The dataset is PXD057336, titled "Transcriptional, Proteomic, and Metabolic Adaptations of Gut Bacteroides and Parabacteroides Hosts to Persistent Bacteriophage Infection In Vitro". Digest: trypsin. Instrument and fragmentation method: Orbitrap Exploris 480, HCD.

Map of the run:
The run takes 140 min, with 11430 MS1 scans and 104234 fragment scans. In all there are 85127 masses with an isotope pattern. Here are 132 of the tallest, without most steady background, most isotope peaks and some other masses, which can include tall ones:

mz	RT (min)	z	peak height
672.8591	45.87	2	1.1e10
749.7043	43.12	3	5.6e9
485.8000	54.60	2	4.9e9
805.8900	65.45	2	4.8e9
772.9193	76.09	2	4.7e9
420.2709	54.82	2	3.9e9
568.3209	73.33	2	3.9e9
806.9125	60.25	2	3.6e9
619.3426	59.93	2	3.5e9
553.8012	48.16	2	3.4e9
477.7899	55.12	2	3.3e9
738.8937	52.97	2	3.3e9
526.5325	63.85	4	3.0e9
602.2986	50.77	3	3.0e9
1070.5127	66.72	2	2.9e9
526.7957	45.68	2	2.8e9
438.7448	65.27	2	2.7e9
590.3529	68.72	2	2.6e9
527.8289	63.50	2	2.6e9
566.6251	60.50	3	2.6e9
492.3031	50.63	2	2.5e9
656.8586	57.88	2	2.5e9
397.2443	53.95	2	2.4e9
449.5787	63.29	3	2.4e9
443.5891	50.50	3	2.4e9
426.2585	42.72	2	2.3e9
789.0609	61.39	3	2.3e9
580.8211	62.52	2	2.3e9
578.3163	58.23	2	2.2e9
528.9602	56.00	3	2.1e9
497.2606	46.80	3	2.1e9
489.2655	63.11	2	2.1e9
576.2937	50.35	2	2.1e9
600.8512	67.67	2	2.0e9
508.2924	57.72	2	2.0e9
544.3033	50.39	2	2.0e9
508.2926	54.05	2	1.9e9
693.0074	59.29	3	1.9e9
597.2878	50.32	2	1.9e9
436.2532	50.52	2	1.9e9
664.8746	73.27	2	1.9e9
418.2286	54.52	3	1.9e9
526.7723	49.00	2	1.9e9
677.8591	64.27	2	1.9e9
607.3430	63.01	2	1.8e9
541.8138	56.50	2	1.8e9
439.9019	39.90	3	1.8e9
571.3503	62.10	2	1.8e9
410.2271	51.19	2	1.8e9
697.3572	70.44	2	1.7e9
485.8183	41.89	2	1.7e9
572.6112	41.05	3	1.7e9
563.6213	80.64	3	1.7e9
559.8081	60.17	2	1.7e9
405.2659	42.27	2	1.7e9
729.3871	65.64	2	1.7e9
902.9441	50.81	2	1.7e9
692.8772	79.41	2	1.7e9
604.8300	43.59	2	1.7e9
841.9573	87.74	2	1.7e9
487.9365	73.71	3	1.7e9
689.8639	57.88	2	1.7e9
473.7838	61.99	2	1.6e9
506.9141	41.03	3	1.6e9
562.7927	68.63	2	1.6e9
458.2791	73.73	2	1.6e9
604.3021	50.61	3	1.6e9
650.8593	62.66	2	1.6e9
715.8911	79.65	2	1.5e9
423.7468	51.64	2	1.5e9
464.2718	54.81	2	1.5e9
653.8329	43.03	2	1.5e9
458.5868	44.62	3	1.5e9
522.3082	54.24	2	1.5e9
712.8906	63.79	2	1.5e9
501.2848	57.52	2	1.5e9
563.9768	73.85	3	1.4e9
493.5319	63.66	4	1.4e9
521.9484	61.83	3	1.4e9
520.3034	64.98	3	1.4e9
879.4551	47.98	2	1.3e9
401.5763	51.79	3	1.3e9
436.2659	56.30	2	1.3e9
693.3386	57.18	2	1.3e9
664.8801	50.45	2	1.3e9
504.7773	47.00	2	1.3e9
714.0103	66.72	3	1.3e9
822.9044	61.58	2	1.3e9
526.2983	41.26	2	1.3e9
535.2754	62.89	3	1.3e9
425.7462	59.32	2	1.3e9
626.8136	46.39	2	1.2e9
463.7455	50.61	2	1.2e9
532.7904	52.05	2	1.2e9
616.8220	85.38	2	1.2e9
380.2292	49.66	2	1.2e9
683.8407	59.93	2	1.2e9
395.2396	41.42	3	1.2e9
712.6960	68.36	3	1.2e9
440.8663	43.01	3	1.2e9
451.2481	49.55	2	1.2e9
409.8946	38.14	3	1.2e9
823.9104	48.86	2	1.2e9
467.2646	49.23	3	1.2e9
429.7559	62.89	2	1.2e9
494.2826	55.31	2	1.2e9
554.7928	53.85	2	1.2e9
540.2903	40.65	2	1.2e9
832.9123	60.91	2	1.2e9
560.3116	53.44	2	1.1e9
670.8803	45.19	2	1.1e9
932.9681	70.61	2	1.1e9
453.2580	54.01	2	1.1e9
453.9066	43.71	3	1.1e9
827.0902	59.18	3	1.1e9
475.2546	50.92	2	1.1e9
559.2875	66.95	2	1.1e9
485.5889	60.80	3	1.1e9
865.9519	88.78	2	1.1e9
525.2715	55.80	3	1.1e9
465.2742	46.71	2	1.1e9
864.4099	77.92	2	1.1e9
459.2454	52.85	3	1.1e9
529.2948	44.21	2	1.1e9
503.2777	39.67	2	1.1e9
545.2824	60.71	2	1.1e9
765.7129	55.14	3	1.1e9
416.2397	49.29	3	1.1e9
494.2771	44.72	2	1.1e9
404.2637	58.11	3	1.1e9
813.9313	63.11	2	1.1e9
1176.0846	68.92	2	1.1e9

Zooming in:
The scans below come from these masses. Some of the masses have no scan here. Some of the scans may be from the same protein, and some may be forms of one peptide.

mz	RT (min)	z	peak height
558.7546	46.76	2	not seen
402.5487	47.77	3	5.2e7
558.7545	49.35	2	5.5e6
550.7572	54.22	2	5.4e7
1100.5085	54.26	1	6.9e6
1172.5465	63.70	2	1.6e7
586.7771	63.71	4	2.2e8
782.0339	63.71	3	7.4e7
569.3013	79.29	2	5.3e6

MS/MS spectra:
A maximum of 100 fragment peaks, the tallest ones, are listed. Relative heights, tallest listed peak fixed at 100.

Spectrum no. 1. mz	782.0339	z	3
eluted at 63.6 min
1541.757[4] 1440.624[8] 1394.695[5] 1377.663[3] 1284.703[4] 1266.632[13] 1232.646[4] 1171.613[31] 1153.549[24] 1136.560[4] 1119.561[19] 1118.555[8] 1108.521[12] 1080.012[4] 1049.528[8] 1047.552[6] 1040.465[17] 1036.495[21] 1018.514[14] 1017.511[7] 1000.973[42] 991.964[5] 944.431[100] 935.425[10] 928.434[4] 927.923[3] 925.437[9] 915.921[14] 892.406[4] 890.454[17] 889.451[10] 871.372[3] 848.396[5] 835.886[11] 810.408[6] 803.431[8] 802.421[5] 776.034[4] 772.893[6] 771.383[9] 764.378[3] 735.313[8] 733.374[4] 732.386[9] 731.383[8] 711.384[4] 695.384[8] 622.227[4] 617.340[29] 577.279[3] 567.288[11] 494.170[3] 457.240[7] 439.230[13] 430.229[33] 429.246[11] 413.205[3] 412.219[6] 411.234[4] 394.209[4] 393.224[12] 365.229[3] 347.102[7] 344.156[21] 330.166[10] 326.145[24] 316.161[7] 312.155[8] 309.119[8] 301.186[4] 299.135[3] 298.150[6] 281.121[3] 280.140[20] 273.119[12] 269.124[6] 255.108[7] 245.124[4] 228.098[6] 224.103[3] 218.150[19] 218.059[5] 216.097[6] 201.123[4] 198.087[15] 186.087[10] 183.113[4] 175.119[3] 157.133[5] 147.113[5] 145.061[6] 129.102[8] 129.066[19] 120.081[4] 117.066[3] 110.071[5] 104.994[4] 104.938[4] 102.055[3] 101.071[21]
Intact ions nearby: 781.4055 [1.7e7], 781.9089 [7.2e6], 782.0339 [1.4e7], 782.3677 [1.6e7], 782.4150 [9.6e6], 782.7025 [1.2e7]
Labelled peaks: y1 (147.113) | y2 (218.150) | y4 (430.229) | y5 (567.288) | y6 (695.384) | y7 (810.408) | y8 (925.437) | y9 (1040.465) | y10 (1153.549) | y10 2+ (577.279) | y11 (1266.632) | y12 (1394.695) | y13 (1541.757) | y13 2+ (771.383) | y15 2+ (915.921) | y16 2+ (944.431) | y17 2+ (1000.973) | y18 2+ (1036.495) | y19 2+ (1080.012) | y20 2+ (1108.521) | b2 (129.066) | b3 (186.087) | b4 (273.119) | b5 (344.156) | b6 (457.240) | y1-H2O (129.102) | y2-NH3 (201.123) | y4-H2O (412.219) | y4-NH3 (413.205) | y12-NH3 (1377.663) | y16-H2O 2+ (935.425) | y17-H2O 2+ (991.964) | b4-H2O (255.108) | b5-H2O (326.145) | b6-H2O (439.230) | a2 (101.071) | a4 (245.124) | a5 (316.161) | a6 (429.246) | prec-H2O 3+ (776.034) | internal GS-CO (117.066) | internal GS (145.061) | internal AGS-H2O (198.087) | internal AGS (216.097) | internal GC(+57.02) (218.059) | internal GC(+57.02)E (347.102) | internal GC(+57.02)EF (494.170) | immonium E (102.055) | immonium H (110.071) | immonium F (120.081)
Leading candidate: GAGSAIGC(+57.02)EFQILDDDKHPDAK (prob. 0.99)
Source protein: 3-keto-alpha-glucoside-1,2-lyase/3-keto-2-hydroxy-glucal hydratase domain-containing protein (BILFYP9_03919, A0A6N2WXM8, Bacteroides intestinalis)
Another precursor seems to contribute: LSELTQSANPPFTR [z=2] - y1 (175.119) | b3 (330.166) | y5 (617.340) | y6 (731.383) | y7 (802.421) | y8 (889.451) | y9 (1017.511) | y10 (1118.555)

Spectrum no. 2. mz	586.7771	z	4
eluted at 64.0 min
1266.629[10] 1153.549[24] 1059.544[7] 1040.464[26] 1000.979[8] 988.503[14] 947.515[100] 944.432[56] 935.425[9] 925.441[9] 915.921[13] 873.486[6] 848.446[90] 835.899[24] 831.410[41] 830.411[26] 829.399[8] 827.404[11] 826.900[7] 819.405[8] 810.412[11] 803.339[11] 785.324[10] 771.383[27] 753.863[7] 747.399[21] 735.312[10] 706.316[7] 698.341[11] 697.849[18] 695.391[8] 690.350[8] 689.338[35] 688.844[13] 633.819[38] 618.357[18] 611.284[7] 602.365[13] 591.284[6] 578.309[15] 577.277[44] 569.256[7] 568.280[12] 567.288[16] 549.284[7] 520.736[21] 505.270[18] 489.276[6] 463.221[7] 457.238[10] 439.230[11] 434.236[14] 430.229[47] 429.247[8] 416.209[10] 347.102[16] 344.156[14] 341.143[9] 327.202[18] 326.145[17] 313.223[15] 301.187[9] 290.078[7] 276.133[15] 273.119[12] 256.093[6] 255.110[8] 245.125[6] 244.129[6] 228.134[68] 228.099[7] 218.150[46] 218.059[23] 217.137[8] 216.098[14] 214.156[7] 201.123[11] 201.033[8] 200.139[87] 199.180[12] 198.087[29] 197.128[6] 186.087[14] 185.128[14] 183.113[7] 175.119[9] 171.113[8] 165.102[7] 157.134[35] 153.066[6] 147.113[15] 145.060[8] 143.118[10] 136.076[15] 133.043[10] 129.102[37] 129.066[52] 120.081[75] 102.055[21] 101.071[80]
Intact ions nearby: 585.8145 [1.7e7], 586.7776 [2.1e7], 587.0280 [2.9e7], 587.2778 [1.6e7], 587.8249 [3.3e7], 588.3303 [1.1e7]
The same neutral mass as scan 1, in a different charge state and at about the same time. Recurring here: scan 1's y9, y10, y10 2+, y11, y13 2+, y15 2+, y16 2+ and y17 2+.
Labelled peaks: y1 (147.113) | y2 (218.150) | y4 (430.229) | y5 (567.288) | y7 (810.412) | y8 (925.441) | y8 2+ (463.221) | y9 (1040.464) | y9 2+ (520.736) | y10 (1153.549) | y10 2+ (577.277) | y11 (1266.629) | y11 2+ (633.819) | y12 2+ (697.849) | y13 2+ (771.383) | y14 2+ (835.899) | y15 2+ (915.921) | y16 2+ (944.432) | y17 2+ (1000.979) | b2 (129.066) | b3 (186.087) | b4 (273.119) | b5 (344.156) | b6 (457.238) | b9 (803.339) | y1-H2O (129.102) | y2-H2O (200.139) | y2-NH3 (201.123) | y12-H2O 2+ (688.844) | y12-NH3 2+ (689.338) | y14-H2O 2+ (826.900) | y16-H2O 2+ (935.425) | b4-H2O (255.110) | b5-H2O (326.145) | b6-H2O (439.230) | b9-H2O (785.324) | a2 (101.071) | a4 (245.125) | a6 (429.247) | internal IG-CO (143.118) | internal GS (145.060) | internal AI-CO (157.134) | internal IG (171.113) | internal AI (185.128) | internal AGS-H2O (198.087) | internal AGS (216.098) | internal GC(+57.02) (218.059) | internal DK (244.129) | internal FQ (276.133) | internal C(+57.02)E (290.078) | internal GC(+57.02)E (347.102) | immonium E (102.055) | immonium F (120.081) | immonium C(cam) (133.043) | y14-H2O 2+ M+1 (827.404)
Leading candidate: GAGSAIGC(+57.02)EFQILDDDKHPDAK (prob. 0.99)
Source protein: 3-keto-alpha-glucoside-1,2-lyase/3-keto-2-hydroxy-glucal hydratase domain-containing protein (BILFYP9_03919, A0A6N2WXM8, Bacteroides intestinalis)

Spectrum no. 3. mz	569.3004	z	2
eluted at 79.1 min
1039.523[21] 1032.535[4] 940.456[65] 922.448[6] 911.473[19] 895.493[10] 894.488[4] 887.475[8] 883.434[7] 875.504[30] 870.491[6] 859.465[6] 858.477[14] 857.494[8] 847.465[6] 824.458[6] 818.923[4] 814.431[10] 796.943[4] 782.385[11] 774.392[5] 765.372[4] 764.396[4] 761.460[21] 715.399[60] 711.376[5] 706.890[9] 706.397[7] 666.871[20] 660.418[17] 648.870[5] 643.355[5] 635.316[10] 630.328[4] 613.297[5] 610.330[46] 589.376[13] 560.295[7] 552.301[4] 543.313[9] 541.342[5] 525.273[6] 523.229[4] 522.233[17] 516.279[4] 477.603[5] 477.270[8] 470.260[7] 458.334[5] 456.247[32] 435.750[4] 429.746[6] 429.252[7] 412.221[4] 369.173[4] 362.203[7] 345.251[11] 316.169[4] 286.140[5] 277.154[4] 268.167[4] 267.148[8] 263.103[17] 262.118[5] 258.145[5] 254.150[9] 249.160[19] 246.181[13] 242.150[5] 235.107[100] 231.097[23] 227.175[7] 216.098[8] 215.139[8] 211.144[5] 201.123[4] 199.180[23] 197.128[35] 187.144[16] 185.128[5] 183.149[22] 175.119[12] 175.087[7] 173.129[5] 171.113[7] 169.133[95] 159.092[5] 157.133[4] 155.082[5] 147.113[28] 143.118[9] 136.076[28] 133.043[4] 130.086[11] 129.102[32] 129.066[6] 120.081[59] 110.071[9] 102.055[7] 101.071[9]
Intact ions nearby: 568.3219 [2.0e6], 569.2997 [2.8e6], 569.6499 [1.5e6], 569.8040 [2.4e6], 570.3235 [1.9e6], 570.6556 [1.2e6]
Labelled peaks: y1 (147.113) | y2 (246.181) | y3 (345.251) | y4 (458.334) | y5 (589.376) | y6 (660.418) | y7 (761.460) | y8 (875.504) | b2 (263.103) | y1-H2O (129.102) | y1-NH3 (130.086) | y8-H2O (857.494) | y8-NH3 (858.477) | y8-H2O 2+ (429.252) | y8-NH3 2+ (429.746) | a2 (235.107) | prec-H2O 2+ (560.295) | internal AMI (316.169) | immonium F (120.081)
Leading candidate: DFNTAMIVVK (prob. 0.99)
Source protein: 3-keto-alpha-glucoside-1,2-lyase/3-keto-2-hydroxy-glucal hydratase domain-containing protein (BILFYP9_03919, A0A6N2WXM8, Bacteroides intestinalis)

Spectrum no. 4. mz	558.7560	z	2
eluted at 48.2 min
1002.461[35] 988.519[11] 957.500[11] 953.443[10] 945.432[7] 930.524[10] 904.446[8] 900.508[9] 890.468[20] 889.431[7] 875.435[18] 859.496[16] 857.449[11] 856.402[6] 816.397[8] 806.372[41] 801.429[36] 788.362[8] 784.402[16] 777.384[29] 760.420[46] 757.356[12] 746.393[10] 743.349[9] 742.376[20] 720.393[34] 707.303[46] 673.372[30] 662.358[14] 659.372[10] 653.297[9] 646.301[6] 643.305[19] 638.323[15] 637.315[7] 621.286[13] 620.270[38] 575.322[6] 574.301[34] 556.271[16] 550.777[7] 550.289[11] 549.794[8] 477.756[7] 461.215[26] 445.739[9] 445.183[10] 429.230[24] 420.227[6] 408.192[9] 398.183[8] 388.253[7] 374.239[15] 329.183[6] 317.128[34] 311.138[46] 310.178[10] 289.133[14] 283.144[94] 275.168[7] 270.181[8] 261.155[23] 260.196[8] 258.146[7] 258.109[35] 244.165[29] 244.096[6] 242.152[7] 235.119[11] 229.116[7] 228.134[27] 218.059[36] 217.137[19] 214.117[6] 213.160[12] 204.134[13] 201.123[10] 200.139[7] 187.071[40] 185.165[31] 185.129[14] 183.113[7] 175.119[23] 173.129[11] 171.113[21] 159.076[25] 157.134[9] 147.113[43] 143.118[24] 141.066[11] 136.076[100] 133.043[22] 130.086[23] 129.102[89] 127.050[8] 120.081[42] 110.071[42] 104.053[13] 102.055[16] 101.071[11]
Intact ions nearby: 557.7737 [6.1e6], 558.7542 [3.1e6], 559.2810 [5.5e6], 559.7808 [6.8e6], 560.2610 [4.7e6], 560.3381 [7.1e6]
Labelled peaks: y1 (147.113) | y2 (261.155) | y3 (408.192) | y5 (620.270) | y6 (707.303) | y7 (806.372) | y8 (953.443) | b2 (311.138) | y1-H2O (129.102) | y1-NH3 (130.086) | y5-CH4SO (556.271) | y6-CH4SO (643.305) | y7-CH4SO (742.376) | y7-H2O (788.362) | a2 (283.144) | immonium M (104.053) | immonium F (120.081) | immonium Y (136.076)
Leading candidate: YFVSPDM(+15.99)NK (prob. 0.99)
Source protein: 3-keto-alpha-glucoside-1,2-lyase/3-keto-2-hydroxy-glucal hydratase domain-containing protein (BILFYP9_03919, A0A6N2WXM8, Bacteroides intestinalis)
Another precursor seems to contribute: C(+57.02)GVQVIGC(+57.02)PK [z=2] - b2 (218.059) | y2 (244.165) | b3 (317.128) | b4 (445.183) | y4 (461.215) | y5 (574.301) | y6 (673.372) | y7 (801.429)

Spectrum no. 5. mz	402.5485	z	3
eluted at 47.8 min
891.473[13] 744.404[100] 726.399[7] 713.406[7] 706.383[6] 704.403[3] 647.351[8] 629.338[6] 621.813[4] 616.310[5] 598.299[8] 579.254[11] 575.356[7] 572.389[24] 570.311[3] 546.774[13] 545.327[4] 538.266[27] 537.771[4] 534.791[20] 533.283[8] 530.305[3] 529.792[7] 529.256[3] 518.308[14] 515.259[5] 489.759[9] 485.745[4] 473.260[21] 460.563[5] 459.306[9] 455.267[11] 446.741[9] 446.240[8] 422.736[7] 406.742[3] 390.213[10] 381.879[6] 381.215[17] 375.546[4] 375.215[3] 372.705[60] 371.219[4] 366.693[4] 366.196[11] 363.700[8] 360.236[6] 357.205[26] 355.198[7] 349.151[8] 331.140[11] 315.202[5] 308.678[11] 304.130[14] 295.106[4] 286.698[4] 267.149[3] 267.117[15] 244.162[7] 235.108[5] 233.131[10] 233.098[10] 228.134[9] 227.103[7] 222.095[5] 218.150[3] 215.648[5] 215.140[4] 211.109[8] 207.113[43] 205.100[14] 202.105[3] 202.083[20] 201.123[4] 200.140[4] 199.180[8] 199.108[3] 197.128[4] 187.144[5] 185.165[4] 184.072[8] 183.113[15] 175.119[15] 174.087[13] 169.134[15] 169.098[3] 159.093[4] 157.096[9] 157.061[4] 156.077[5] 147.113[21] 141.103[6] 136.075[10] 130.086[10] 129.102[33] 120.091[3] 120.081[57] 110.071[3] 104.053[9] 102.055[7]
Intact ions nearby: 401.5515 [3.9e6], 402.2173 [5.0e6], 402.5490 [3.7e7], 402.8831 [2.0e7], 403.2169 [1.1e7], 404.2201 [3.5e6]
Labelled peaks: y1 (147.113) | y3 (390.213) | y4 (518.308) | y5 (647.351) | y6 (744.404) | y6 2+ (372.705) | y7 (891.473) | y7 2+ (446.240) | y8 2+ (489.759) | y9 2+ (546.774) | b2 (228.134) | y1-H2O (129.102) | y1-NH3 (130.086) | y5-H2O (629.338) | y6-H2O (726.399) | y6-H2O 2+ (363.700) | y9-H2O 2+ (537.771) | y9-NH3 2+ (538.266) | b2-NH3 (211.109) | a2 (200.140) | internal NSF-H2O (331.140) | internal NSF (349.151) | internal PEK (355.198) | internal PEKGW (598.299) | immonium E (102.055) | immonium F (120.081) | immonium W (159.093) | y7 2+ M+1 (446.741)
Leading candidate: LNSFPEKGWK (prob. 0.99)
Source protein: 3-keto-alpha-glucoside-1,2-lyase/3-keto-2-hydroxy-glucal hydratase domain-containing protein (BILFYP9_03919, A0A6N2WXM8, Bacteroides intestinalis)

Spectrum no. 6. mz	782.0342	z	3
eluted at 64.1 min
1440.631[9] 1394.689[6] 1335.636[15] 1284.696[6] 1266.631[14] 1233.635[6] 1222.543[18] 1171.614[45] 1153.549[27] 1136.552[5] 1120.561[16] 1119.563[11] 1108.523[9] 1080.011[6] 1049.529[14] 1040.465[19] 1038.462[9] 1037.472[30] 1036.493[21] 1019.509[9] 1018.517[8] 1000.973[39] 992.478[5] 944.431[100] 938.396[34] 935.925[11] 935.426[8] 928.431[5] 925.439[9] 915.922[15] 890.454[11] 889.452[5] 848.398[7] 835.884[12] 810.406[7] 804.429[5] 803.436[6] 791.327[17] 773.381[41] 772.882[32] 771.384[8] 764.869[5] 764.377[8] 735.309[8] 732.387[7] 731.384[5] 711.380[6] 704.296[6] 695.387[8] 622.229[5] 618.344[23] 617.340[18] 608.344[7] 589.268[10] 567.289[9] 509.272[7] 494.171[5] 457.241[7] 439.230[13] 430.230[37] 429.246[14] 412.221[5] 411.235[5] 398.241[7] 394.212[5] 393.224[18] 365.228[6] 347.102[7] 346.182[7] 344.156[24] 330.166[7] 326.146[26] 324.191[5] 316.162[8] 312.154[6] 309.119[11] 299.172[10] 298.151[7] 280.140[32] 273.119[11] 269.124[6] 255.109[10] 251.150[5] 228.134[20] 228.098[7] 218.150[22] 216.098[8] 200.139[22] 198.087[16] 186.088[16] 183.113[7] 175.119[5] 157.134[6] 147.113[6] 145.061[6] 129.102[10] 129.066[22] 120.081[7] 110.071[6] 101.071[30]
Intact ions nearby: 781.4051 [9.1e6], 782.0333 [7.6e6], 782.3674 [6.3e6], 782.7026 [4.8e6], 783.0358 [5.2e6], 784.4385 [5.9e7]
The same precursor as scan 1 and at about the same time. The peaks in common include scan 1's y12, y13 2+, y15 2+, y16 2+, y17 2+, y18 2+, y19 2+ and y20 2+.
Labelled peaks: y1 (147.113) | y2 (218.150) | y4 (430.230) | y5 (567.289) | y6 (695.387) | y7 (810.406) | y8 (925.439) | y9 (1040.465) | y10 (1153.549) | y11 (1266.631) | y12 (1394.689) | y13 2+ (771.384) | y15 2+ (915.922) | y16 2+ (944.431) | y17 2+ (1000.973) | y18 2+ (1036.493) | y19 2+ (1080.011) | y20 2+ (1108.523) | b2 (129.066) | b3 (186.088) | b4 (273.119) | b5 (344.156) | b6 (457.241) | y1-H2O (129.102) | y2-H2O (200.139) | y4-H2O (412.221) | y16-H2O 2+ (935.426) | y16-NH3 2+ (935.925) | b4-H2O (255.109) | b5-H2O (326.146) | b6-H2O (439.230) | a2 (101.071) | a5 (316.162) | a6 (429.246) | internal GS (145.061) | internal AGS-H2O (198.087) | internal AGS (216.098) | internal GC(+57.02)E (347.102) | internal GC(+57.02)EF (494.171) | immonium H (110.071) | immonium F (120.081)
Leading candidate: GAGSAIGC(+57.02)EFQILDDDKHPDAK (prob. 0.99)
Source protein: 3-keto-alpha-glucoside-1,2-lyase/3-keto-2-hydroxy-glucal hydratase domain-containing protein (BILFYP9_03919, A0A6N2WXM8, Bacteroides intestinalis)
Another precursor seems to contribute: LSELTQSANPPFTR [z=2] - y1 (175.119) | b3 (330.166) | y5 (617.340) | y6 (731.384) | y8 (889.452)

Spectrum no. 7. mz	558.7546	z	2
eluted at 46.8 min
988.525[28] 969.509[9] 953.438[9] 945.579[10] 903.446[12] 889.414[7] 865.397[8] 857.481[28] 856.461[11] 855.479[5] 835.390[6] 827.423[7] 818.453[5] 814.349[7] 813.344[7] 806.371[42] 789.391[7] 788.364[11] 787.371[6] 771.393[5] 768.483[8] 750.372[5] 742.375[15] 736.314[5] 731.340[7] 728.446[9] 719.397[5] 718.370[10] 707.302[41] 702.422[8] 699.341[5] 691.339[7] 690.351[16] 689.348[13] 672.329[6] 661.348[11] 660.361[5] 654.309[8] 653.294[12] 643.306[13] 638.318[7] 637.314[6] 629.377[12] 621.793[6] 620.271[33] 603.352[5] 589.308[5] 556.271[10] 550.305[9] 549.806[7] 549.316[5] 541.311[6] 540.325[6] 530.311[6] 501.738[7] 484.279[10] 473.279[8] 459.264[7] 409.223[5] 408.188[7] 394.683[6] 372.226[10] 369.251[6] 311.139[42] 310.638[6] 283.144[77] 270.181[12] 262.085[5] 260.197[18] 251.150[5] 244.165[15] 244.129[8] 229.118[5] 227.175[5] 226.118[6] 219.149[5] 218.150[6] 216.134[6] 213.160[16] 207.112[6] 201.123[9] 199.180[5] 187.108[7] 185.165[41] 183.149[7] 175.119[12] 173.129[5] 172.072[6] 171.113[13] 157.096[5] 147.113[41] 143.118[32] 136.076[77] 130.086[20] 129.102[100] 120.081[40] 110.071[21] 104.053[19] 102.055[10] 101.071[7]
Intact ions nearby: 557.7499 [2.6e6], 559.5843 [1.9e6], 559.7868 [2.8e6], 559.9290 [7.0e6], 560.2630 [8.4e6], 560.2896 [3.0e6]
Same precursor as scan 4. The peaks in common include that scan's b2, y1, y3, y5, y6, y7 and y8.
Labelled peaks: y1 (147.113) | y3 (408.188) | y5 (620.271) | y5 2+ (310.638) | y6 (707.302) | y7 (806.371) | y8 (953.438) | b2 (311.139) | y1-H2O (129.102) | y1-NH3 (130.086) | y2-NH3 (244.129) | y5-CH4SO (556.271) | y6-CH4SO (643.306) | y7-CH4SO (742.375) | y7-H2O (788.364) | y7-H2O 2+ (394.683) | a2 (283.144) | immonium M (104.053) | immonium F (120.081) | immonium Y (136.076)
Leading candidate: YFVSPDM(+15.99)NK (prob. 0.99)
Source protein: 3-keto-alpha-glucoside-1,2-lyase/3-keto-2-hydroxy-glucal hydratase domain-containing protein (BILFYP9_03919, A0A6N2WXM8, Bacteroides intestinalis)

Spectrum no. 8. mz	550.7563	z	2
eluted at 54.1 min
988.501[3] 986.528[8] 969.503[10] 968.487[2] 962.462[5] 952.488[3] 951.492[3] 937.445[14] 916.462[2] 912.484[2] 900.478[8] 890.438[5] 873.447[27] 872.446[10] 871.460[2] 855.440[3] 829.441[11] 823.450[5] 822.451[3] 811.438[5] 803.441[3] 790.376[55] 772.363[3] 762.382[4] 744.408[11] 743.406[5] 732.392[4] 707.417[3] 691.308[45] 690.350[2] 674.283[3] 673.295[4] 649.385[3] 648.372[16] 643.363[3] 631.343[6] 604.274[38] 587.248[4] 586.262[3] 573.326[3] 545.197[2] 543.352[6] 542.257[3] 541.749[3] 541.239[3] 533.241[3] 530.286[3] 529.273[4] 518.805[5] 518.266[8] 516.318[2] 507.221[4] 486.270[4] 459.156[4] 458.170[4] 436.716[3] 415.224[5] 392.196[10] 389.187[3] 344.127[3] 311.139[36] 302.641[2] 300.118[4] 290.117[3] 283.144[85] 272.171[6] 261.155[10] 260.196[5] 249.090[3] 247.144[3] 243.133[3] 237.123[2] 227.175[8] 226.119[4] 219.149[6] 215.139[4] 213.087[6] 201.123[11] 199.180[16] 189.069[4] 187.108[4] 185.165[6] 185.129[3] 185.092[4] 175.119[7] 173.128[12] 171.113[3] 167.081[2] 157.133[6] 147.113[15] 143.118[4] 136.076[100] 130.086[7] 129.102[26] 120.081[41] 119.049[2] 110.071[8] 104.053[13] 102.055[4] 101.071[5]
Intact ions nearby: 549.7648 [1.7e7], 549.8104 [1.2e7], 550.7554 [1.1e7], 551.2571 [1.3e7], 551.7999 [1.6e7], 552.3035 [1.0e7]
Compared with scan 7, this peptide measures about 16.00 Da lighter. Shared peaks include that scan's b2 and y1. Shifted by that mass, divided by the ion's charge: that scan's y3 to 392.196, y5 to 604.274, y5 2+ to 302.641, y6 to 691.308, y7 to 790.376.
Labelled peaks: y1 (147.113) | y2 (261.155) | y3 (392.196) | y4 (507.221) | y5 (604.274) | y5 2+ (302.641) | y6 (691.308) | y7 (790.376) | y8 (937.445) | b2 (311.139) | y1-H2O (129.102) | y1-NH3 (130.086) | y5-H2O (586.262) | y5-NH3 (587.248) | y6-H2O (673.295) | y6-NH3 (674.283) | y7-H2O (772.363) | a2 (283.144) | prec-H2O 2+ (541.749) | internal SP-H2O (167.081) | internal SP (185.092) | internal VS (187.108) | internal PD (213.087) | internal FV-CO (219.149) | internal FV (247.144) | internal SPD (300.118) | internal PDM (344.127) | internal PDMN (458.170) | immonium M (104.053) | immonium F (120.081) | immonium Y (136.076)
Leading candidate: YFVSPDMNK (prob. 0.99)
Source protein: 3-keto-alpha-glucoside-1,2-lyase/3-keto-2-hydroxy-glucal hydratase domain-containing protein (BILFYP9_03919, A0A6N2WXM8, Bacteroides intestinalis)

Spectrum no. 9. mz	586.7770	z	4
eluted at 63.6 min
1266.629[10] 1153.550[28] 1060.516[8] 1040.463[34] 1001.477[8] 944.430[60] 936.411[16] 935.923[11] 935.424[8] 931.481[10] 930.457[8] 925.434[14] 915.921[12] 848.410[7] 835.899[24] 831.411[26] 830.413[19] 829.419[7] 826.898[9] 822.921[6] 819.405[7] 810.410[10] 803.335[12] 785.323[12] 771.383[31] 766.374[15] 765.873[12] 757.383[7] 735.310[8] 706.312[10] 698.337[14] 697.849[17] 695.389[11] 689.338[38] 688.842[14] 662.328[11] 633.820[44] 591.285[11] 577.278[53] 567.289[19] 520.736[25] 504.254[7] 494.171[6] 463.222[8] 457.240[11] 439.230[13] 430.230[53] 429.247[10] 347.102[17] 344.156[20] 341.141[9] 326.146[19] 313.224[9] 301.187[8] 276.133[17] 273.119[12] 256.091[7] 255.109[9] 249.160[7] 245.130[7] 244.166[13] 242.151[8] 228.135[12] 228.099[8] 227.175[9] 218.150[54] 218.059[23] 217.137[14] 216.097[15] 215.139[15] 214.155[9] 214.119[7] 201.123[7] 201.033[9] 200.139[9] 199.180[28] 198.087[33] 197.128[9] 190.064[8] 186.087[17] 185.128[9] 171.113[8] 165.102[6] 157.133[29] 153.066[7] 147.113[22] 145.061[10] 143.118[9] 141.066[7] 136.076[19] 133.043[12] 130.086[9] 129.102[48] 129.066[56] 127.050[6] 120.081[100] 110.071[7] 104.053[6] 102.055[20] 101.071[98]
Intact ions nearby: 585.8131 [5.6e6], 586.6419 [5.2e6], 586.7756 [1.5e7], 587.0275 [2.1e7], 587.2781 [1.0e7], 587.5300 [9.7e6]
The same precursor as scan 2 and at about the same time. Recurring here: scan 2's y10 2+, y11, y11 2+, y12 2+, y13 2+, y14 2+, y15 2+ and y16 2+.
Labelled peaks: y1 (147.113) | y2 (218.150) | y4 (430.230) | y5 (567.289) | y6 (695.389) | y7 (810.410) | y8 (925.434) | y8 2+ (463.222) | y9 (1040.463) | y9 2+ (520.736) | y10 (1153.550) | y10 2+ (577.278) | y11 (1266.629) | y11 2+ (633.820) | y12 2+ (697.849) | y13 2+ (771.383) | y14 2+ (835.899) | y15 2+ (915.921) | y16 2+ (944.430) | b2 (129.066) | b3 (186.087) | b4 (273.119) | b5 (344.156) | b6 (457.240) | b9 (803.335) | y1-H2O (129.102) | y1-NH3 (130.086) | y2-H2O (200.139) | y2-NH3 (201.123) | y12-H2O 2+ (688.842) | y12-NH3 2+ (689.338) | y14-H2O 2+ (826.898) | y16-H2O 2+ (935.424) | y16-NH3 2+ (935.923) | b4-H2O (255.109) | b5-H2O (326.146) | b6-H2O (439.230) | b9-H2O (785.323) | a2 (101.071) | a6 (429.247) | internal GS-H2O (127.050) | internal IG-CO (143.118) | internal GS (145.061) | internal AI-CO (157.133) | internal IG (171.113) | internal AI (185.128) | internal GC(+57.02)-CO (190.064) | internal AGS-H2O (198.087) | internal IL-CO (199.180) | internal QI-CO (214.155) | internal AGS (216.097) | internal GC(+57.02) (218.059) | internal IL (227.175) | internal QI (242.151) | internal FQ (276.133) | internal GC(+57.02)E (347.102) | internal GC(+57.02)EF (494.171) | immonium E (102.055) | immonium H (110.071) | immonium F (120.081) | immonium C(cam) (133.043)
Leading candidate: GAGSAIGC(+57.02)EFQILDDDKHPDAK (prob. 0.99)
Source protein: 3-keto-alpha-glucoside-1,2-lyase/3-keto-2-hydroxy-glucal hydratase domain-containing protein (BILFYP9_03919, A0A6N2WXM8, Bacteroides intestinalis)

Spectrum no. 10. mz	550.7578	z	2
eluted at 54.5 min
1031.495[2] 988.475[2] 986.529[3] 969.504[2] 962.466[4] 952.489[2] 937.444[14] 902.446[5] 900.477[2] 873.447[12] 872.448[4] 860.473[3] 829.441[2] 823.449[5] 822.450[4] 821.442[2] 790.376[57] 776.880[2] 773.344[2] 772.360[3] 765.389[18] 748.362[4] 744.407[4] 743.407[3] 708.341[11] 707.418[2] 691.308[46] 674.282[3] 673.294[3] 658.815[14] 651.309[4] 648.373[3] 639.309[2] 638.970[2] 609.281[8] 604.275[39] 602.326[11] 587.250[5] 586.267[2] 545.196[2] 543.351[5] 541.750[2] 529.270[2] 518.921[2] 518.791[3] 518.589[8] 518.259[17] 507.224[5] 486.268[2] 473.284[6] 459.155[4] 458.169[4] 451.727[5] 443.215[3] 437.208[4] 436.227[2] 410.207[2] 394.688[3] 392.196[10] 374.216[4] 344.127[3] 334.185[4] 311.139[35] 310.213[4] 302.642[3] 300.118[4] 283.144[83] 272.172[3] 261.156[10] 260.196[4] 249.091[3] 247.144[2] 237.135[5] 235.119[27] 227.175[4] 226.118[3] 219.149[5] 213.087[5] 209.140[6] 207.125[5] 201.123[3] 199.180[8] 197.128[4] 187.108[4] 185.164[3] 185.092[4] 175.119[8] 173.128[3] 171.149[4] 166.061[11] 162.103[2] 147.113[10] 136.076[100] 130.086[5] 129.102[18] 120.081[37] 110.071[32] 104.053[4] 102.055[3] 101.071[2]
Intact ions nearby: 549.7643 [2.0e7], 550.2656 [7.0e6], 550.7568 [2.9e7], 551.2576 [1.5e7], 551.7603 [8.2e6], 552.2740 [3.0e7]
The same precursor as scan 8 and at about the same time. The peaks in common include scan 8's y2, y3, y4, y5, y5 2+, y6, y7 and y8.
Labelled peaks: y1 (147.113) | y2 (261.156) | y3 (392.196) | y4 (507.224) | y5 (604.275) | y5 2+ (302.642) | y6 (691.308) | y7 (790.376) | y8 (937.444) | b2 (311.139) | b3 (410.207) | y1-H2O (129.102) | y1-NH3 (130.086) | y5-H2O (586.267) | y5-NH3 (587.250) | y6-H2O (673.294) | y6-NH3 (674.282) | y7-H2O (772.360) | y7-NH3 (773.344) | a2 (283.144) | prec-H2O 2+ (541.750) | internal SP (185.092) | internal VS (187.108) | internal PD (213.087) | internal FV-CO (219.149) | internal FV (247.144) | internal SPD (300.118) | internal PDM (344.127) | internal PDMN (458.169) | immonium M (104.053) | immonium F (120.081) | immonium Y (136.076)
Leading candidate: YFVSPDMNK (prob. 0.99)
Source protein: 3-keto-alpha-glucoside-1,2-lyase/3-keto-2-hydroxy-glucal hydratase domain-containing protein (BILFYP9_03919, A0A6N2WXM8, Bacteroides intestinalis)

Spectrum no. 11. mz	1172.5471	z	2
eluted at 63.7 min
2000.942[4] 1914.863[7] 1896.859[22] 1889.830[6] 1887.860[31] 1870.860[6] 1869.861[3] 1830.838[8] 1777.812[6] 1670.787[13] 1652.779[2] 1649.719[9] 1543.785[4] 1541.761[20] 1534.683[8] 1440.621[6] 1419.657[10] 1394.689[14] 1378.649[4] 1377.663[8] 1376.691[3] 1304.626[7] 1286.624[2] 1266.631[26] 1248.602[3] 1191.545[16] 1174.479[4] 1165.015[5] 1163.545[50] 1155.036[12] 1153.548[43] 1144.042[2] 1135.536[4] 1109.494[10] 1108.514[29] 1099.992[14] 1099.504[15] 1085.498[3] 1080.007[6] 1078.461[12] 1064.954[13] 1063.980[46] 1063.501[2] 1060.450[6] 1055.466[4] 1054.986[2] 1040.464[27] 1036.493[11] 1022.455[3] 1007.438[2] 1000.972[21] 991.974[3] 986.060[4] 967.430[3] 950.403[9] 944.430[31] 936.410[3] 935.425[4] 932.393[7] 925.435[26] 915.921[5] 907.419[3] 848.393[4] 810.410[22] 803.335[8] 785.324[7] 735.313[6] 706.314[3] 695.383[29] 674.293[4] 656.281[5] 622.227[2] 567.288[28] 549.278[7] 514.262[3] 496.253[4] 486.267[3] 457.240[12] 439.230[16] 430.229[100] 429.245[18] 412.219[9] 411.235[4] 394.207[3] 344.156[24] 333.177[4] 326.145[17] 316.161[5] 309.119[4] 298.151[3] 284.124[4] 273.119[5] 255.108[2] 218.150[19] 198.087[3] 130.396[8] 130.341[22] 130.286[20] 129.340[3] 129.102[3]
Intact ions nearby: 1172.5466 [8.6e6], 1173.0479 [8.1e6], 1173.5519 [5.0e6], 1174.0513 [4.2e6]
Same neutral mass as scan 1, in a different charge state and at about the same time. The peaks in common include scan 1's y12, y13, y15 2+, y16 2+, y17 2+, y18 2+, y19 2+ and y20 2+.
Labelled peaks: y2 (218.150) | y3 (333.177) | y4 (430.229) | y5 (567.288) | y6 (695.383) | y7 (810.410) | y8 (925.435) | y9 (1040.464) | y10 (1153.548) | y11 (1266.631) | y12 (1394.689) | y13 (1541.761) | y14 (1670.787) | y15 (1830.838) | y15 2+ (915.921) | y16 (1887.860) | y16 2+ (944.430) | y17 (2000.942) | y17 2+ (1000.972) | y18 2+ (1036.493) | y19 2+ (1080.007) | y20 2+ (1108.514) | y21 2+ (1144.042) | b4 (273.119) | b5 (344.156) | b6 (457.240) | b7 (514.262) | b8 (674.293) | b9 (803.335) | b10 (950.403) | b11 (1078.461) | b12 (1191.545) | b13 (1304.626) | b14 (1419.657) | b15 (1534.683) | b16 (1649.719) | b17 (1777.812) | b18 (1914.863) | b20 2+ (1063.980) | b21 2+ (1099.504) | y1-H2O (129.102) | y4-H2O (412.219) | y5-H2O (549.278) | y8-H2O (907.419) | y9-H2O (1022.455) | y10-H2O (1135.536) | y12-H2O (1376.691) | y12-NH3 (1377.663) | y14-H2O (1652.779) | y16-H2O 2+ (935.425) | y17-H2O 2+ (991.974) | b4-H2O (255.108) | b5-H2O (326.145) | b6-H2O (439.230) | b7-H2O (496.253) | b8-H2O (656.281) | b9-H2O (785.324) | b10-H2O (932.393) | b11-H2O (1060.450) | b13-H2O (1286.624) | b18-H2O (1896.859) | b20-NH3 2+ (1055.466) | a5 (316.161) | a6 (429.245) | a7 (486.267) | prec-H2O 2+ (1163.545) | internal PDA (284.124)
Leading candidate: GAGSAIGC(+57.02)EFQILDDDKHPDAK (prob. 0.99)
Source protein: 3-keto-alpha-glucoside-1,2-lyase/3-keto-2-hydroxy-glucal hydratase domain-containing protein (BILFYP9_03919, A0A6N2WXM8, Bacteroides intestinalis)

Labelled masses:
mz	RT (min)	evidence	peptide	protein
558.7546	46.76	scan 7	YFVSPDM(+15.99)NK	3-keto-alpha-glucoside-1,2-lyase/3-keto-2-hydroxy-glucal hydratase domain-containing protein (A0A6N2WXM8)
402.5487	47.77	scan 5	LNSFPEKGWK	3-keto-alpha-glucoside-1,2-lyase/3-keto-2-hydroxy-glucal hydratase domain-containing protein (A0A6N2WXM8)
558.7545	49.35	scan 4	YFVSPDM(+15.99)NK	3-keto-alpha-glucoside-1,2-lyase/3-keto-2-hydroxy-glucal hydratase domain-containing protein (A0A6N2WXM8)
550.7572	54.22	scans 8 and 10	YFVSPDMNK	3-keto-alpha-glucoside-1,2-lyase/3-keto-2-hydroxy-glucal hydratase domain-containing protein (A0A6N2WXM8)
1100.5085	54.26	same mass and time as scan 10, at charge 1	YFVSPDMNK	3-keto-alpha-glucoside-1,2-lyase/3-keto-2-hydroxy-glucal hydratase domain-containing protein (A0A6N2WXM8)
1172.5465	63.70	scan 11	GAGSAIGC(+57.02)EFQILDDDKHPDAK	3-keto-alpha-glucoside-1,2-lyase/3-keto-2-hydroxy-glucal hydratase domain-containing protein (A0A6N2WXM8)
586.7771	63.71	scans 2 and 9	GAGSAIGC(+57.02)EFQILDDDKHPDAK	3-keto-alpha-glucoside-1,2-lyase/3-keto-2-hydroxy-glucal hydratase domain-containing protein (A0A6N2WXM8)
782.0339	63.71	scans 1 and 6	GAGSAIGC(+57.02)EFQILDDDKHPDAK	3-keto-alpha-glucoside-1,2-lyase/3-keto-2-hydroxy-glucal hydratase domain-containing protein (A0A6N2WXM8)
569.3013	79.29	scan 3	DFNTAMIVVK	3-keto-alpha-glucoside-1,2-lyase/3-keto-2-hydroxy-glucal hydratase domain-containing protein (A0A6N2WXM8)

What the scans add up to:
- Scans 1, 2, 3, 4, 5, 6, 7, 8, 9, 10 and 11: 4 peptides of 3-keto-alpha-glucoside-1,2-lyase/3-keto-2-hydroxy-glucal hydratase domain-containing protein (BILFYP9_03919, A0A6N2WXM8, Bacteroides intestinalis). These scans cover residues 256-265, 314-344 and 372-381 of its 446 residues.